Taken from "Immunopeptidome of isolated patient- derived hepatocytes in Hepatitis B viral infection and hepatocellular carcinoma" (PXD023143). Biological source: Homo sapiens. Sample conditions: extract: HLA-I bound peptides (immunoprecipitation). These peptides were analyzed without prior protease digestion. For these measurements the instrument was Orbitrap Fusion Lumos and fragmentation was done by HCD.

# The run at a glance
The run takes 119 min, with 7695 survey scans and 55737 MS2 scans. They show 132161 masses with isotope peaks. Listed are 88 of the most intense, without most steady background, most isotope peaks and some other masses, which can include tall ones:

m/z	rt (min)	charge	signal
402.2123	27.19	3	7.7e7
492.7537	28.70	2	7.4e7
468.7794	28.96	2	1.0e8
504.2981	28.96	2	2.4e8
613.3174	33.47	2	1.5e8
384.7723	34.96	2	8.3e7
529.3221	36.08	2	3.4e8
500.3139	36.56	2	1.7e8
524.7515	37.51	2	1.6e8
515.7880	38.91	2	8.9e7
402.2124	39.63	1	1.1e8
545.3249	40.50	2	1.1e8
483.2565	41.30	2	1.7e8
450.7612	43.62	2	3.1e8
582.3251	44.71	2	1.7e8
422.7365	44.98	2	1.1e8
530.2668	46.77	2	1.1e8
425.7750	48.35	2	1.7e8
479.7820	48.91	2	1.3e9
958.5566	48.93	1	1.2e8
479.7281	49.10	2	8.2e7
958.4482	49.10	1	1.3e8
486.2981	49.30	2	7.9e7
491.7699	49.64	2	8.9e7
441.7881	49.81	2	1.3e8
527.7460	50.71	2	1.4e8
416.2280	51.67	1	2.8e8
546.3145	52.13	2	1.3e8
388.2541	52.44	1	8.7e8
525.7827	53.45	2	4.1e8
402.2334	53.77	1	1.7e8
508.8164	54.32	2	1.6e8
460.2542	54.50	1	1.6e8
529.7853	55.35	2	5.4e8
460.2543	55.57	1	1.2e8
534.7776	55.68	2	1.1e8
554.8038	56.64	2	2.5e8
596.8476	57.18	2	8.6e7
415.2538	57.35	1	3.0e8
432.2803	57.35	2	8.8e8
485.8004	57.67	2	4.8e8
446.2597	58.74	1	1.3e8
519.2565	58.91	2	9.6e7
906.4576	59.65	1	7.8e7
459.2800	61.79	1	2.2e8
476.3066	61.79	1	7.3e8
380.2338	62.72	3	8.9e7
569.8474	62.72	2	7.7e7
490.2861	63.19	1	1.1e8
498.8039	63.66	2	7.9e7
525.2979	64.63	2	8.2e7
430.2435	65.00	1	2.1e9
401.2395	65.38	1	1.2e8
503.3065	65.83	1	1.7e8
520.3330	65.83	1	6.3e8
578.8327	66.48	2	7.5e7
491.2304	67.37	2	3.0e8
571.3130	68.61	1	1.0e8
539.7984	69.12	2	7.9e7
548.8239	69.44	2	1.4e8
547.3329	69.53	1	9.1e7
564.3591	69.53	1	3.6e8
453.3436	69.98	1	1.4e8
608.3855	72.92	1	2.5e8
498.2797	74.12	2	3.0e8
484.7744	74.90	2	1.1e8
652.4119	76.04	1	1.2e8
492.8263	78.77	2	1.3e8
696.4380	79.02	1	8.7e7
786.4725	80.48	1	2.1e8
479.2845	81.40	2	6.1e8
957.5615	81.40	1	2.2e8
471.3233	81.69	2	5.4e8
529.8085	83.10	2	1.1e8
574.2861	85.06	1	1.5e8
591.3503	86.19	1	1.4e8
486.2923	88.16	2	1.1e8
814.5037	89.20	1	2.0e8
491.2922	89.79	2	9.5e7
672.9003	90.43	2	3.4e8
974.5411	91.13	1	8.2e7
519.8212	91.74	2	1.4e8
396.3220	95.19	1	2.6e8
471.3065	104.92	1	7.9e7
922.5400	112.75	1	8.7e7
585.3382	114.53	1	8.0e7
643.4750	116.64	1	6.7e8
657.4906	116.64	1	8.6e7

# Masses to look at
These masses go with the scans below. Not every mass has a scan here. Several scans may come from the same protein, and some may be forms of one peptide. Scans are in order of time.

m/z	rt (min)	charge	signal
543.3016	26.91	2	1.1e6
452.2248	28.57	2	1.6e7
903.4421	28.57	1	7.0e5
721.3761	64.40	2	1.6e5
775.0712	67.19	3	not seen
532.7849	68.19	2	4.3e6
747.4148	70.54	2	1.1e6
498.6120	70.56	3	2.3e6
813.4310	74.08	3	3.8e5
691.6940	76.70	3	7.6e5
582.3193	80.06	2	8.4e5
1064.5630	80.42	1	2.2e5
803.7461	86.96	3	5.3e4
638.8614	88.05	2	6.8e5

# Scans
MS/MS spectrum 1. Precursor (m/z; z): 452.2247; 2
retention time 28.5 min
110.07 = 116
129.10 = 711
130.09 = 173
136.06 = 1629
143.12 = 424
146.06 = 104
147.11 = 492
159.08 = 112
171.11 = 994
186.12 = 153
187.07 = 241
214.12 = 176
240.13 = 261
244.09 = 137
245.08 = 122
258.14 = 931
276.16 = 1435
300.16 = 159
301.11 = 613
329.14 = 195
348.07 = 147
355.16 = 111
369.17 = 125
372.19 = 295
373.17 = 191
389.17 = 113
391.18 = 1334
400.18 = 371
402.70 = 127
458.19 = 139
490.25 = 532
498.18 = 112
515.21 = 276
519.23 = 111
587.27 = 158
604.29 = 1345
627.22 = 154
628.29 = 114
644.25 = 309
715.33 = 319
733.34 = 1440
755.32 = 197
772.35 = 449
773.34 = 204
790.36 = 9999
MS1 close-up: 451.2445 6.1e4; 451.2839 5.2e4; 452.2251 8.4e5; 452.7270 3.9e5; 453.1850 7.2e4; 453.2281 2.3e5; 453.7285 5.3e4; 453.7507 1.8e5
Ions assigned:
| m/z | ion |
|---|---|
| 790.36 | y(7) |
| 733.34 | y(6) |
| 276.16 | y(2) |
| 604.29 | y(5) |
| 391.18 | y(3) |
| 171.11 | b(2) |
| 258.14 | y(2)-H2O |
| 129.10 | y(1)-H2O |
| 301.11 | internal GEN |
| 490.25 | y(4) |
| 147.11 | y(1) |
| 772.35 | y(7)-H2O |
| 143.12 | a(2) |
| 400.18 | internal GENV |
| 715.33 | y(6)-H2O |
| 187.07 | internal GE |
| 773.34 | y(7)-NH3 |
| 329.14 | internal NVD |
| 373.17 | y(3)-H2O |
| 214.12 | internal NV |
| 130.09 | y(1)-NH3 |
| 300.16 | b(3) |
| 587.27 | y(5)-NH3 |
| 186.12 | internal NV-CO |
| 458.19 | internal ENVD |
| 244.09 | internal EN |
| 245.08 | internal DE |
| 628.29 | b(6) |
| 159.08 | internal GE-CO |
Candidates, best first:
- IGENVDEK	very high, 99%
Protein: Carbamoyl-phosphate synthase [ammonia], mitochondrial (CPS1, P31327)

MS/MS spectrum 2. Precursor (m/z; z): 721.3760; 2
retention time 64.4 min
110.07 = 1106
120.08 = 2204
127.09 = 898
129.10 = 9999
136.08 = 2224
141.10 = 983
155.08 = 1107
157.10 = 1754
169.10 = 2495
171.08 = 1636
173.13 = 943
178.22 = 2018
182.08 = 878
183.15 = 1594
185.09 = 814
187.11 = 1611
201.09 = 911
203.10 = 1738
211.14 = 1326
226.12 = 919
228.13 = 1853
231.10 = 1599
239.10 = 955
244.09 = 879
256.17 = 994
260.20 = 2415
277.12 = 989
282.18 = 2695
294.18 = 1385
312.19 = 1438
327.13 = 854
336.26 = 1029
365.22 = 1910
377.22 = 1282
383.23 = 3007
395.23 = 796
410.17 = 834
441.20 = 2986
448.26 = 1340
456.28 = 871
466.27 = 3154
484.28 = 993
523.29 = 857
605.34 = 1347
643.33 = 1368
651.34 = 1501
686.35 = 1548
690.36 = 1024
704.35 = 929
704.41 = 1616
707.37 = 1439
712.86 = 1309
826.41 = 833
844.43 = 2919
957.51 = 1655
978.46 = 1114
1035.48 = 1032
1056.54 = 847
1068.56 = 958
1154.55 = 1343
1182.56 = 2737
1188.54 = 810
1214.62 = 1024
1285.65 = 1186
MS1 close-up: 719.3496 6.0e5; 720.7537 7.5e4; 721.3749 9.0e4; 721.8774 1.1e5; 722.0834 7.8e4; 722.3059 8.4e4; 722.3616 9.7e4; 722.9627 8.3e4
Ions assigned:
| m/z | ion |
|---|---|
| 129.10 | a(2) |
| 844.43 | y(7) |
| 1182.56 | b(11) |
| 260.20 | y(2) |
| 120.08 | imm(F) |
| 228.13 | b(3) |
| 157.10 | b(2) |
| 957.51 | y(8) |
| 707.37 | y(6) |
| 643.33 | y(11)(2+) |
| 1154.55 | a(11) |
| 712.86 | p-NH3(2+) |
| 1285.65 | y(11) |
| 978.46 | b(9) |
| 110.07 | imm(H) |
| 1035.48 | b(10) |
| 1214.62 | y(10) |
| 1068.56 | y(9)-NH3 |
| 826.41 | y(7)-H2O |
Candidates, best first:
- GVAEQLHNEGFKL	very high, 99%
Protein: Carbamoyl-phosphate synthase [ammonia], mitochondrial (CPS1, P31327)

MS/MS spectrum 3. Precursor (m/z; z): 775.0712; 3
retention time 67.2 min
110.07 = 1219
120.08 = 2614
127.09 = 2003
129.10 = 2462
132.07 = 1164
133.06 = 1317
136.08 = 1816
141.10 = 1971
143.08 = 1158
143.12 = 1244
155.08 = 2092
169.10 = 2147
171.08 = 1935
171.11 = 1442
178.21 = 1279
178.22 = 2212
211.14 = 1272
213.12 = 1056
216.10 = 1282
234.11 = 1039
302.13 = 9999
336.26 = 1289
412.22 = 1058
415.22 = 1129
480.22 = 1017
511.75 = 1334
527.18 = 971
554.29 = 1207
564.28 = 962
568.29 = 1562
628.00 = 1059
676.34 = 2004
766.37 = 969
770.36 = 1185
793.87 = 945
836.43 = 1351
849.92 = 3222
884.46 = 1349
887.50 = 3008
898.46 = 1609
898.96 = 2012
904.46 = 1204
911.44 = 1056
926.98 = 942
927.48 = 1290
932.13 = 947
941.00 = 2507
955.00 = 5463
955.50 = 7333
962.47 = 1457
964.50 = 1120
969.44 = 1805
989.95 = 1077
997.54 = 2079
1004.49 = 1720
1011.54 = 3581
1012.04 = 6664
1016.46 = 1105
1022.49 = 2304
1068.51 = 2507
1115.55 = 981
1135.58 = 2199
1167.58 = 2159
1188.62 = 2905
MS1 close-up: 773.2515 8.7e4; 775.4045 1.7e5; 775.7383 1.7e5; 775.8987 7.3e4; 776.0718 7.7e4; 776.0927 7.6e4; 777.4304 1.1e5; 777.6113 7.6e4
Ions assigned:
| m/z | ion |
|---|---|
| 302.13 | y(3) |
| 955.50 | y(17)(2+) |
| 1012.04 | b(18)(2+) iso1 |
| 955.00 | b(17)(2+) |
| 1011.54 | b(18)(2+) |
| 849.92 | b(15)(2+) |
| 1188.62 | y(11) |
| 1022.49 | b(9) |
| 1135.58 | b(10) |
| 898.96 | b(16)(2+) iso1 |
| 1004.49 | b(9)-H2O |
| 898.46 | b(16)(2+) |
| 568.29 | b(10)(2+) |
| 171.11 | b(2) |
| 511.75 | b(9)(2+) |
| 143.12 | a(2) |
| 110.07 | imm(H) |
| 415.22 | y(4) |
| 564.28 | internal PTLDH |
Candidates, best first:
- IGENVDEKHLPTLDHPIIPAD	high, 90%
Protein: Carbamoyl-phosphate synthase [ammonia], mitochondrial (CPS1, P31327)

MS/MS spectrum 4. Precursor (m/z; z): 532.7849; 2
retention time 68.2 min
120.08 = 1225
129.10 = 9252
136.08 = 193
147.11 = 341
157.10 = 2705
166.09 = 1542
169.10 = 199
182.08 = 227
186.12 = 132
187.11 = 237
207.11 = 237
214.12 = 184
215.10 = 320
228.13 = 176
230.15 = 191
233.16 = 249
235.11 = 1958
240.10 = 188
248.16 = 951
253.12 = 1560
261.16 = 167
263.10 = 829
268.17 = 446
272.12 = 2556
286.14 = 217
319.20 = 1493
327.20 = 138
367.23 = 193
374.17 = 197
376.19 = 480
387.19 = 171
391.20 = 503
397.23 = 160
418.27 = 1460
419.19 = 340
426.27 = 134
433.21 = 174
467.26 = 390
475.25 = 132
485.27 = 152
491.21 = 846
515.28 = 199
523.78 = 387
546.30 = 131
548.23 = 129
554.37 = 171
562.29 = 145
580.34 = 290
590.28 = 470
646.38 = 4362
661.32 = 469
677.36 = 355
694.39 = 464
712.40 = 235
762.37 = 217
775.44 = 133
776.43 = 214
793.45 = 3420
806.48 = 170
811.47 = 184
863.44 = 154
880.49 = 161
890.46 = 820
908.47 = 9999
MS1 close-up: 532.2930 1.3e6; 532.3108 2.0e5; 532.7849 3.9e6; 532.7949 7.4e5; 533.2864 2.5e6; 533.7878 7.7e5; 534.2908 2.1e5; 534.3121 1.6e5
Ions assigned:
| m/z | ion |
|---|---|
| 908.47 | y(8) |
| 129.10 | a(2) |
| 646.38 | y(6) |
| 793.45 | y(7) |
| 157.10 | b(2) |
| 272.12 | b(3) |
| 235.11 | internal DF-CO |
| 319.20 | y(3) |
| 418.27 | y(4) |
| 120.08 | imm(F) |
| 248.16 | y(2) |
| 491.21 | internal DFID |
| 263.10 | internal DF |
| 890.46 | y(8)-H2O |
| 391.20 | a(4) |
| 376.19 | internal DFI |
| 523.78 | p-H2O(2+) |
| 147.11 | y(1) |
| 419.19 | b(4) |
| 215.10 | internal VD |
| 233.16 | internal FI-CO |
| 187.11 | internal VD-CO |
| 286.14 | internal DVA |
| 515.28 | y(5)-H2O |
| 230.15 | y(2)-H2O |
| 387.19 | internal DVAT |
| 261.16 | internal FI |
| 397.23 | y(7)(2+) |
| 775.44 | y(7)-H2O |
| 475.25 | internal VDFI |
Candidates, best first:
- GVDFIDVATK	very high, 99%
Protein: Carbamoyl-phosphate synthase [ammonia], mitochondrial (CPS1, P31327)

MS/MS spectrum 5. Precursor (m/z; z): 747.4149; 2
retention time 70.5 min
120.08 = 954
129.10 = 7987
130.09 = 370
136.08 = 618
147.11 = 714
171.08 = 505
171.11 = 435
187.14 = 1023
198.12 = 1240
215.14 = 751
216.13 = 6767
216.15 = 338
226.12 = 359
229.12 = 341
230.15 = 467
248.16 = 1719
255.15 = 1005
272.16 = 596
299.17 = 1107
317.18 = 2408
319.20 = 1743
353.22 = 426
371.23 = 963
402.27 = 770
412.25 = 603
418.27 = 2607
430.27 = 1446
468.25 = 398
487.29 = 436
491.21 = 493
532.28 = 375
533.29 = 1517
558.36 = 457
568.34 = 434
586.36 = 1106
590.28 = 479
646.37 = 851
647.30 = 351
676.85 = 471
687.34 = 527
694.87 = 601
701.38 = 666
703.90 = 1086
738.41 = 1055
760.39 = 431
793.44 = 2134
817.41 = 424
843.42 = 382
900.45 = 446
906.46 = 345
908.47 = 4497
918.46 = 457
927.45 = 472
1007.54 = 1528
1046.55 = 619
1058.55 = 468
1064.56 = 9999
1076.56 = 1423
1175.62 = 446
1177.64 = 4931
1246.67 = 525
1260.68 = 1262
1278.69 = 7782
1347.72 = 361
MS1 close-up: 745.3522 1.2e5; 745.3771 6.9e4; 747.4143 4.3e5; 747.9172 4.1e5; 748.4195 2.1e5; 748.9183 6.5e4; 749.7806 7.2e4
Compared with scan 4, this peptide measures about 429.26 Da heavier. Shared peaks include scan 4's y(1), y(2), y(3), y(4), y(6), y(7) and y(8). Shifted by that mass: scan 4's b(2) to 586.36 (b(6) here), b(3) to 701.38 (b(7) here).
Ions assigned:
| m/z | ion |
|---|---|
| 1064.56 | y(10) |
| 129.10 | y(1)-H2O |
| 1278.69 | y(12) |
| 216.13 | b(2) |
| 1177.64 | y(11) |
| 908.47 | y(8) |
| 418.27 | y(4) |
| 317.18 | b(3) |
| 793.44 | y(7) |
| 319.20 | y(3) |
| 248.16 | y(2) |
| 1007.54 | y(9) |
| 533.29 | y(5) |
| 430.27 | b(4) |
| 1076.56 | b(10) |
| 1260.68 | y(12)-H2O |
| 198.12 | b(2)-H2O |
| 299.17 | b(3)-H2O |
| 586.36 | b(6) |
| 703.90 | y(13)(2+) |
| 738.41 | p-H2O(2+) |
| 187.14 | internal TL-CO |
| 371.23 | internal TLGV |
| 120.08 | imm(F) |
| 646.37 | y(6) |
| 402.27 | a(4) |
| 215.14 | internal TL |
| 147.11 | y(1) |
| 701.38 | b(7) |
| 1046.55 | y(10)-H2O |
| 412.25 | b(4)-H2O |
| 272.16 | internal TLG |
| 1246.67 | b(12) |
| 491.21 | internal DFID |
| 1058.55 | b(10)-H2O |
| 230.15 | y(2)-H2O |
| 558.36 | a(6) |
| 1175.62 | b(11) |
| 487.29 | b(5) |
| 171.11 | internal LG |
| 568.34 | b(6)-H2O |
| 130.09 | y(1)-NH3 |
| 1347.72 | b(13) |
| 229.12 | internal ID |
Candidates, best first:
- SKTLGVDFIDVATK	very high, 99%
Protein: Carbamoyl-phosphate synthase [ammonia], mitochondrial (CPS1, P31327)

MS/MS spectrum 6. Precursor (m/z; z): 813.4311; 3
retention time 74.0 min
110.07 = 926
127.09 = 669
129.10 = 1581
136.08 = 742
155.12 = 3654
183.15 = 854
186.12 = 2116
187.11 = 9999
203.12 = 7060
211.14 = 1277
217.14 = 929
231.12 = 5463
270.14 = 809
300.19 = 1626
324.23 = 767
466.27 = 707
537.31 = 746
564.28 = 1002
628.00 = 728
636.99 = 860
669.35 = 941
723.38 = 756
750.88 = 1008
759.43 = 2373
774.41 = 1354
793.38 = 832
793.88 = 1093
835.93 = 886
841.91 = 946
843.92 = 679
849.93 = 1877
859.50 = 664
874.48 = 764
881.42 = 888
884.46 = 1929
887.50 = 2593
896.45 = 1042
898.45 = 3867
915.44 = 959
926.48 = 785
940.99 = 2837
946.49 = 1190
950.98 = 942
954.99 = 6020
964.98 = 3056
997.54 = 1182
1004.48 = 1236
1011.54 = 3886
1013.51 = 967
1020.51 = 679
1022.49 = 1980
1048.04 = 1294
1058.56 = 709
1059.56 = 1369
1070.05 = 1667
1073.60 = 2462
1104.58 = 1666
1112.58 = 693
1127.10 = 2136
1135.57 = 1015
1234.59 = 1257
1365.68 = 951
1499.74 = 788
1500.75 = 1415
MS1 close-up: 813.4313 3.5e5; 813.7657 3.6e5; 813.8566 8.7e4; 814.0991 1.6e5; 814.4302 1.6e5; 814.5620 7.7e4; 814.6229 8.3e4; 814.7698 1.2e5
Ions assigned:
| m/z | ion |
|---|---|
| 187.11 | y(2) |
| 203.12 | a(2) |
| 231.12 | b(2) |
| 964.98 | b(17)(2+) |
| 1073.60 | y(10) |
| 1070.05 | b(19)(2+) |
| 1104.58 | y(20)(2+) |
| 300.19 | y(3) |
| 1048.04 | y(19)(2+) |
| 211.14 | internal LP |
| 1234.59 | b(11)-H2O |
| 946.49 | y(17)-NH3(2+) |
| 896.45 | b(16)(2+) |
| 564.28 | internal PTLDH |
| 1013.51 | b(18)(2+) |
| 1365.68 | b(12) |
| 110.07 | imm(H) |
| 183.15 | internal LP-CO |
| 324.23 | internal PII |
| 537.31 | y(10)(2+) |
Candidates, best first:
- VMIGENVDEKHLPTLDHPIIPA	high, 90%
Protein: Carbamoyl-phosphate synthase [ammonia], mitochondrial (CPS1, P31327)

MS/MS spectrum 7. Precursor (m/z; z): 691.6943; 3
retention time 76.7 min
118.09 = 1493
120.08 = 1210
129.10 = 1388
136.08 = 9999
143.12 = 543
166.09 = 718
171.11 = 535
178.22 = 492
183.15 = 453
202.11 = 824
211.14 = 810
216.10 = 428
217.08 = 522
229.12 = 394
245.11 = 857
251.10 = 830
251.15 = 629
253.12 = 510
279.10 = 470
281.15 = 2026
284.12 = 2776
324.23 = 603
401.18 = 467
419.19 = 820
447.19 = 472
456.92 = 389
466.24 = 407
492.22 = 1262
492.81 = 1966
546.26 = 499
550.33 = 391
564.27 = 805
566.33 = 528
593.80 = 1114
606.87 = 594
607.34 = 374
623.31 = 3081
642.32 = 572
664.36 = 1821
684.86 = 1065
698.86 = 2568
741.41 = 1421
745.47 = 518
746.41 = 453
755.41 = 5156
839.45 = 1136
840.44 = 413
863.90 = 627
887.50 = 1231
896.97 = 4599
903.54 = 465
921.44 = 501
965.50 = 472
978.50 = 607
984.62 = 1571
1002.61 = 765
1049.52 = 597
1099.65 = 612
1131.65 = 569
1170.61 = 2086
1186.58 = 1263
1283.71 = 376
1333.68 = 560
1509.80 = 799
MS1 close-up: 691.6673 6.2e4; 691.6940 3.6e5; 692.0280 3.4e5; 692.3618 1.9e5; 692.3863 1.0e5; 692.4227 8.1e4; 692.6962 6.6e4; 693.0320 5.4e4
Ions assigned:
| m/z | ion |
|---|---|
| 136.08 | imm(Y) |
| 755.41 | b(13)(2+) |
| 896.97 | b(16)(2+) |
| 623.31 | b(5) |
| 284.12 | internal PAD |
| 698.86 | b(12)(2+) |
| 281.15 | y(2) |
| 118.09 | y(1) |
| 1186.58 | b(10) |
| 492.22 | b(4)-H2O |
| 839.45 | b(15)(2+) |
| 593.80 | b(10)(2+) |
| 251.10 | internal DY-CO |
| 211.14 | internal LP |
| 564.27 | y(5) |
| 1509.80 | b(13) |
| 251.15 | internal HL |
| 978.50 | b(17)(2+) |
| 324.23 | internal PII |
| 1049.52 | b(9) |
| 642.32 | b(11)(2+) |
| 217.08 | a(2) |
| 546.26 | y(5)-H2O |
| 447.19 | internal PADY |
| 279.10 | internal DY |
| 183.15 | internal LP-CO |
| 746.41 | b(13)-H2O(2+) |
| 229.12 | internal LD |
| 607.34 | internal PIIPAD |
Candidates, best first:
- DEKHLPTLDHPIIPADYV	very high, 99%
Protein: Carbamoyl-phosphate synthase [ammonia], mitochondrial (CPS1, P31327)

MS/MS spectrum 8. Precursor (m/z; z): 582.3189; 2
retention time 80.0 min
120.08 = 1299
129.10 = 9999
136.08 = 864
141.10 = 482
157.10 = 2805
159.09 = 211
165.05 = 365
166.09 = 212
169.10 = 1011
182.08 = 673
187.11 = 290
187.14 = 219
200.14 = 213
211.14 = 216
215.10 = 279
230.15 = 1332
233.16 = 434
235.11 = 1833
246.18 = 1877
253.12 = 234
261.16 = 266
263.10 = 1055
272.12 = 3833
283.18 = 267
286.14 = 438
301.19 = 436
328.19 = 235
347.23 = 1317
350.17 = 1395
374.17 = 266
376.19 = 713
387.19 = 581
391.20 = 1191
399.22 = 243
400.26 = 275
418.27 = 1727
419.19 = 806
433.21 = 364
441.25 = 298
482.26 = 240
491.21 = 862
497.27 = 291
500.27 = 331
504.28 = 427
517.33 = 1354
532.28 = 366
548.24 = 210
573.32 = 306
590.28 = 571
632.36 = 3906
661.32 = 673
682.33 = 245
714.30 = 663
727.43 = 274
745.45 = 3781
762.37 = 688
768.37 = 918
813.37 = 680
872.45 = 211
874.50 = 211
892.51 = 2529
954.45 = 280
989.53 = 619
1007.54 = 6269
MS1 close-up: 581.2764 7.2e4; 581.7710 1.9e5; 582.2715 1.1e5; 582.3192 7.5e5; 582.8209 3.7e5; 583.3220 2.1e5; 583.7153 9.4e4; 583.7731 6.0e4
Against scan 4, this peptide measures about 99.07 Da heavier. Recurring here: scan 4's b(2), b(3) and b(4). Shifted by that mass: that scan's y(1) to 246.18 (y(2) here), y(2) to 347.23 (y(3) here), y(3) to 418.27 (y(4) here), y(4) to 517.33 (y(5) here), y(6) to 745.45 (y(7) here).
Ions assigned:
| m/z | ion |
|---|---|
| 129.10 | a(2) |
| 1007.54 | y(9) |
| 632.36 | y(6) |
| 272.12 | b(3) |
| 745.45 | y(7) |
| 157.10 | b(2) |
| 892.51 | y(8) |
| 246.18 | y(2) |
| 235.11 | internal DF-CO |
| 418.27 | y(4) |
| 517.33 | y(5) |
| 230.15 | internal TK |
| 347.23 | y(3) |
| 120.08 | imm(F) |
| 391.20 | a(4) |
| 263.10 | internal DF |
| 491.21 | internal DFID |
| 419.19 | b(4) |
| 376.19 | internal DFI |
| 989.53 | y(9)-H2O |
| 387.19 | internal DVAT |
| 286.14 | internal DVA |
| 301.19 | internal ATK |
| 233.16 | internal FI-CO |
| 504.28 | a(5) |
| 532.28 | b(5) |
| 573.32 | p-H2O(2+) |
| 187.11 | internal VD-CO |
| 215.10 | internal VD |
| 400.26 | y(4)-H2O |
| 727.43 | y(7)-H2O |
| 283.18 | internal ATK-H2O |
| 261.16 | internal FI |
| 399.22 | internal IDVA |
| 328.19 | internal IDV |
| 874.50 | y(8)-H2O |
Candidates, best first:
- GVDFIDVATKV	very high, 99%
Protein: Carbamoyl-phosphate synthase [ammonia], mitochondrial (CPS1, P31327)

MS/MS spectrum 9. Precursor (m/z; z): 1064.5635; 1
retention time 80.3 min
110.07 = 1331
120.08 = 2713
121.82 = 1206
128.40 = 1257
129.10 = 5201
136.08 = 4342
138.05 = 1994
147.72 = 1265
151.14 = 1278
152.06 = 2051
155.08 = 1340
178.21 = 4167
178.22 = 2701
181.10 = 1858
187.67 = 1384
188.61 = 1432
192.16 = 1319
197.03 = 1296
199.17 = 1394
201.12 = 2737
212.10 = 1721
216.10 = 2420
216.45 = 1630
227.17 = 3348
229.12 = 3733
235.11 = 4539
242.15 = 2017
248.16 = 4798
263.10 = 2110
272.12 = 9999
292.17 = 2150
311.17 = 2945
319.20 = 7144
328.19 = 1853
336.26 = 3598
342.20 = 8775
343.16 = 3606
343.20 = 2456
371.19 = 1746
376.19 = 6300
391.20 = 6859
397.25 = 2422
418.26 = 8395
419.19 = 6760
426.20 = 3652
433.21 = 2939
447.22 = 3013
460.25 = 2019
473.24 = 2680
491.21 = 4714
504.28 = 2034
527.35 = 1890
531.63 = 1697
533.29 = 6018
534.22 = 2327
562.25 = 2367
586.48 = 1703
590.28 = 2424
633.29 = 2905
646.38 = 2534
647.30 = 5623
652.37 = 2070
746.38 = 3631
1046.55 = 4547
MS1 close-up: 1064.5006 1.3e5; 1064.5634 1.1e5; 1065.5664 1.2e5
The same neutral mass as scan 4, in a different charge state, but 12 min later. Shared peaks include scan 4's b(3), b(4), y(2), y(3), y(4) and y(6).
Ions assigned:
| m/z | ion |
|---|---|
| 272.12 | b(3) |
| 418.26 | y(4) |
| 319.20 | y(3) |
| 391.20 | a(4) |
| 419.19 | b(4) |
| 376.19 | internal DFI |
| 533.29 | y(5) |
| 647.30 | b(6) |
| 129.10 | a(2) |
| 248.16 | y(2) |
| 491.21 | internal DFID |
| 1046.55 | p-H2O |
| 746.38 | b(7) |
| 120.08 | imm(F) |
| 646.38 | y(6) |
| 328.19 | internal IDV |
Candidates, best first:
- GVDFIDVATK	very high, 99%
Protein: Carbamoyl-phosphate synthase [ammonia], mitochondrial (CPS1, P31327)

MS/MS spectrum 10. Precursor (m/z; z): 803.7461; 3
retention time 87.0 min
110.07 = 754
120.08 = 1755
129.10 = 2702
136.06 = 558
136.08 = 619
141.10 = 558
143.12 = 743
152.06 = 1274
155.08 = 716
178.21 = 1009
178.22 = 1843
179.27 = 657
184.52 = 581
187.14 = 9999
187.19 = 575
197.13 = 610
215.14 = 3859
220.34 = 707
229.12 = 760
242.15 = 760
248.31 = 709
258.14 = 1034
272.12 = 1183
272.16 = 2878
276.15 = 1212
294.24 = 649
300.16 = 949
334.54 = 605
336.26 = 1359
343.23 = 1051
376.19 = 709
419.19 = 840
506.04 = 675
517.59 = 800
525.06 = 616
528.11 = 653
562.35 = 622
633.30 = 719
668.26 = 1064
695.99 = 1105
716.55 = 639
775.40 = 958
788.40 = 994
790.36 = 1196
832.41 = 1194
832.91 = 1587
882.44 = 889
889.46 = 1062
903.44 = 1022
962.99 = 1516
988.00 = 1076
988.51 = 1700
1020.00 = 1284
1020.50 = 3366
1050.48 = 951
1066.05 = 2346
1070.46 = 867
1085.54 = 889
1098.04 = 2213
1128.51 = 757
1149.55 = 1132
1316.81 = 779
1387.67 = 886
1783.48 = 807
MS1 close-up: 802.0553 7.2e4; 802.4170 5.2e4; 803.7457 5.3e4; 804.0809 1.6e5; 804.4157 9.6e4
Ions assigned:
| m/z | ion |
|---|---|
| 187.14 | a(2) |
| 215.14 | b(2) |
| 272.16 | b(3) |
| 129.10 | y(1)-H2O |
| 1066.05 | y(20)-CH4SO(2+) |
| 1098.04 | y(20)(2+) |
| 120.08 | imm(F) |
| 988.51 | y(18)-CH4SO(2+) iso1 |
| 832.91 | y(15)(2+) iso1 |
| 1020.00 | y(18)(2+) |
| 276.15 | y(2) |
| 790.36 | y(7) |
| 832.41 | y(15)(2+) |
| 272.12 | internal GVD |
| 1149.55 | y(10) |
| 988.00 | y(18)-CH4SO(2+) |
| 258.14 | y(2)-H2O |
| 903.44 | y(8) |
| 1050.48 | y(9) |
| 300.16 | internal IGE |
| 1085.54 | y(10)-CH4SO |
| 419.19 | internal GVDF |
| 376.19 | internal DFI |
| 197.13 | b(2)-H2O |
Candidates, best first:
- TLGVDFIDVATKVM(+15.99)IGENVDEK	high, 90%
Protein: Carbamoyl-phosphate synthase [ammonia], mitochondrial (CPS1, P31327)

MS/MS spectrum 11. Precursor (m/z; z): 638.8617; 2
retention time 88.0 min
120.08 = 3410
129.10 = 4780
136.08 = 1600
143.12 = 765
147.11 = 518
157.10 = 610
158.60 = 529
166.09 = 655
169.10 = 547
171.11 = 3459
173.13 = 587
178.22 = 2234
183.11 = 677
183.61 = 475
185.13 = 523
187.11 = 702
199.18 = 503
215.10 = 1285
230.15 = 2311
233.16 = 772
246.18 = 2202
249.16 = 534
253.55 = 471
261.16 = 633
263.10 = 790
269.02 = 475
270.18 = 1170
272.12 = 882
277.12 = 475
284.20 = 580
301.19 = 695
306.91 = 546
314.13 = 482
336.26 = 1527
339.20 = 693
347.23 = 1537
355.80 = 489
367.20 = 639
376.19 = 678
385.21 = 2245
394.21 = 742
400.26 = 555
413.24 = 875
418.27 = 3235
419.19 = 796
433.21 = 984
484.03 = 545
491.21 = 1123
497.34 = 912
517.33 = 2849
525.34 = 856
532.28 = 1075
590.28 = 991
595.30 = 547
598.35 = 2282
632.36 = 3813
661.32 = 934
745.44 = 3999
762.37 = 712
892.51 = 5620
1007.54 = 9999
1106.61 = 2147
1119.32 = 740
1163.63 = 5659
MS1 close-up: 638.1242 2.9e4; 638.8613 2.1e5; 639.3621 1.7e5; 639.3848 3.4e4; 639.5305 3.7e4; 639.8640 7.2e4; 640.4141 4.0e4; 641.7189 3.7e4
Against scan 8, the neutral mass is about 113.09 Da heavier. Recurring here: scan 8's y(2), y(3), y(4), y(5), y(6), y(7), y(8) and y(9). Moved by the same mass: that scan's b(2) to 270.18 (b(3) here), b(3) to 385.21 (b(4) here), b(4) to 532.28 (b(5) here).
Ions assigned:
| m/z | ion |
|---|---|
| 1007.54 | y(9) |
| 1163.63 | y(11) |
| 892.51 | y(8) |
| 129.10 | internal GV-CO |
| 745.44 | y(7) |
| 632.36 | y(6) |
| 171.11 | b(2) |
| 120.08 | imm(F) |
| 418.27 | y(4) |
| 517.33 | y(5) |
| 230.15 | internal TK |
| 385.21 | b(4) |
| 246.18 | y(2) |
| 1106.61 | y(10) |
| 347.23 | y(3) |
| 215.10 | internal VD |
| 270.18 | b(3) |
| 491.21 | internal DFID |
| 532.28 | b(5) |
| 272.12 | internal GVD |
| 419.19 | internal GVDF |
| 263.10 | internal DF |
| 233.16 | internal FI-CO |
| 143.12 | a(2) |
| 187.11 | internal VD-CO |
| 301.19 | internal ATK |
| 376.19 | internal DFI |
| 367.20 | b(4)-H2O |
| 261.16 | internal FI |
| 157.10 | internal GV |
| 400.26 | y(4)-H2O |
Candidates, best first:
- LGVDFIDVATKV	very high, 99%
Protein: Carbamoyl-phosphate synthase [ammonia], mitochondrial (CPS1, P31327)

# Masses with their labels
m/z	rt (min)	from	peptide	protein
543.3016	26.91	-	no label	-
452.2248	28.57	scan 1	IGENVDEK	CPS1
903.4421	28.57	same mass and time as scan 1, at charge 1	IGENVDEK	CPS1
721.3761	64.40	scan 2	GVAEQLHNEGFKL	CPS1
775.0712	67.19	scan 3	IGENVDEKHLPTLDHPIIPAD	CPS1
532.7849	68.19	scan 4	GVDFIDVATK	CPS1
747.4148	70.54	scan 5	SKTLGVDFIDVATK	CPS1
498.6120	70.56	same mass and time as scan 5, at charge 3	SKTLGVDFIDVATK	CPS1
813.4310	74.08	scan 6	VMIGENVDEKHLPTLDHPIIPA	CPS1
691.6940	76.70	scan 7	DEKHLPTLDHPIIPADYV	CPS1
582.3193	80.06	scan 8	GVDFIDVATKV	CPS1
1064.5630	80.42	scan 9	GVDFIDVATK	CPS1
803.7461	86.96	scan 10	TLGVDFIDVATKVM(+15.99)IGENVDEK	CPS1
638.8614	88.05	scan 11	LGVDFIDVATKV	CPS1

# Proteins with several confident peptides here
- Scans 1, 2, 3, 4, 5, 6, 7, 8, 9, 10 and 11: 10 peptides of Carbamoyl-phosphate synthase [ammonia], mitochondrial (CPS1, P31327). These scans cover residues 1268-1306 and 1376-1388 of its 1500 residues.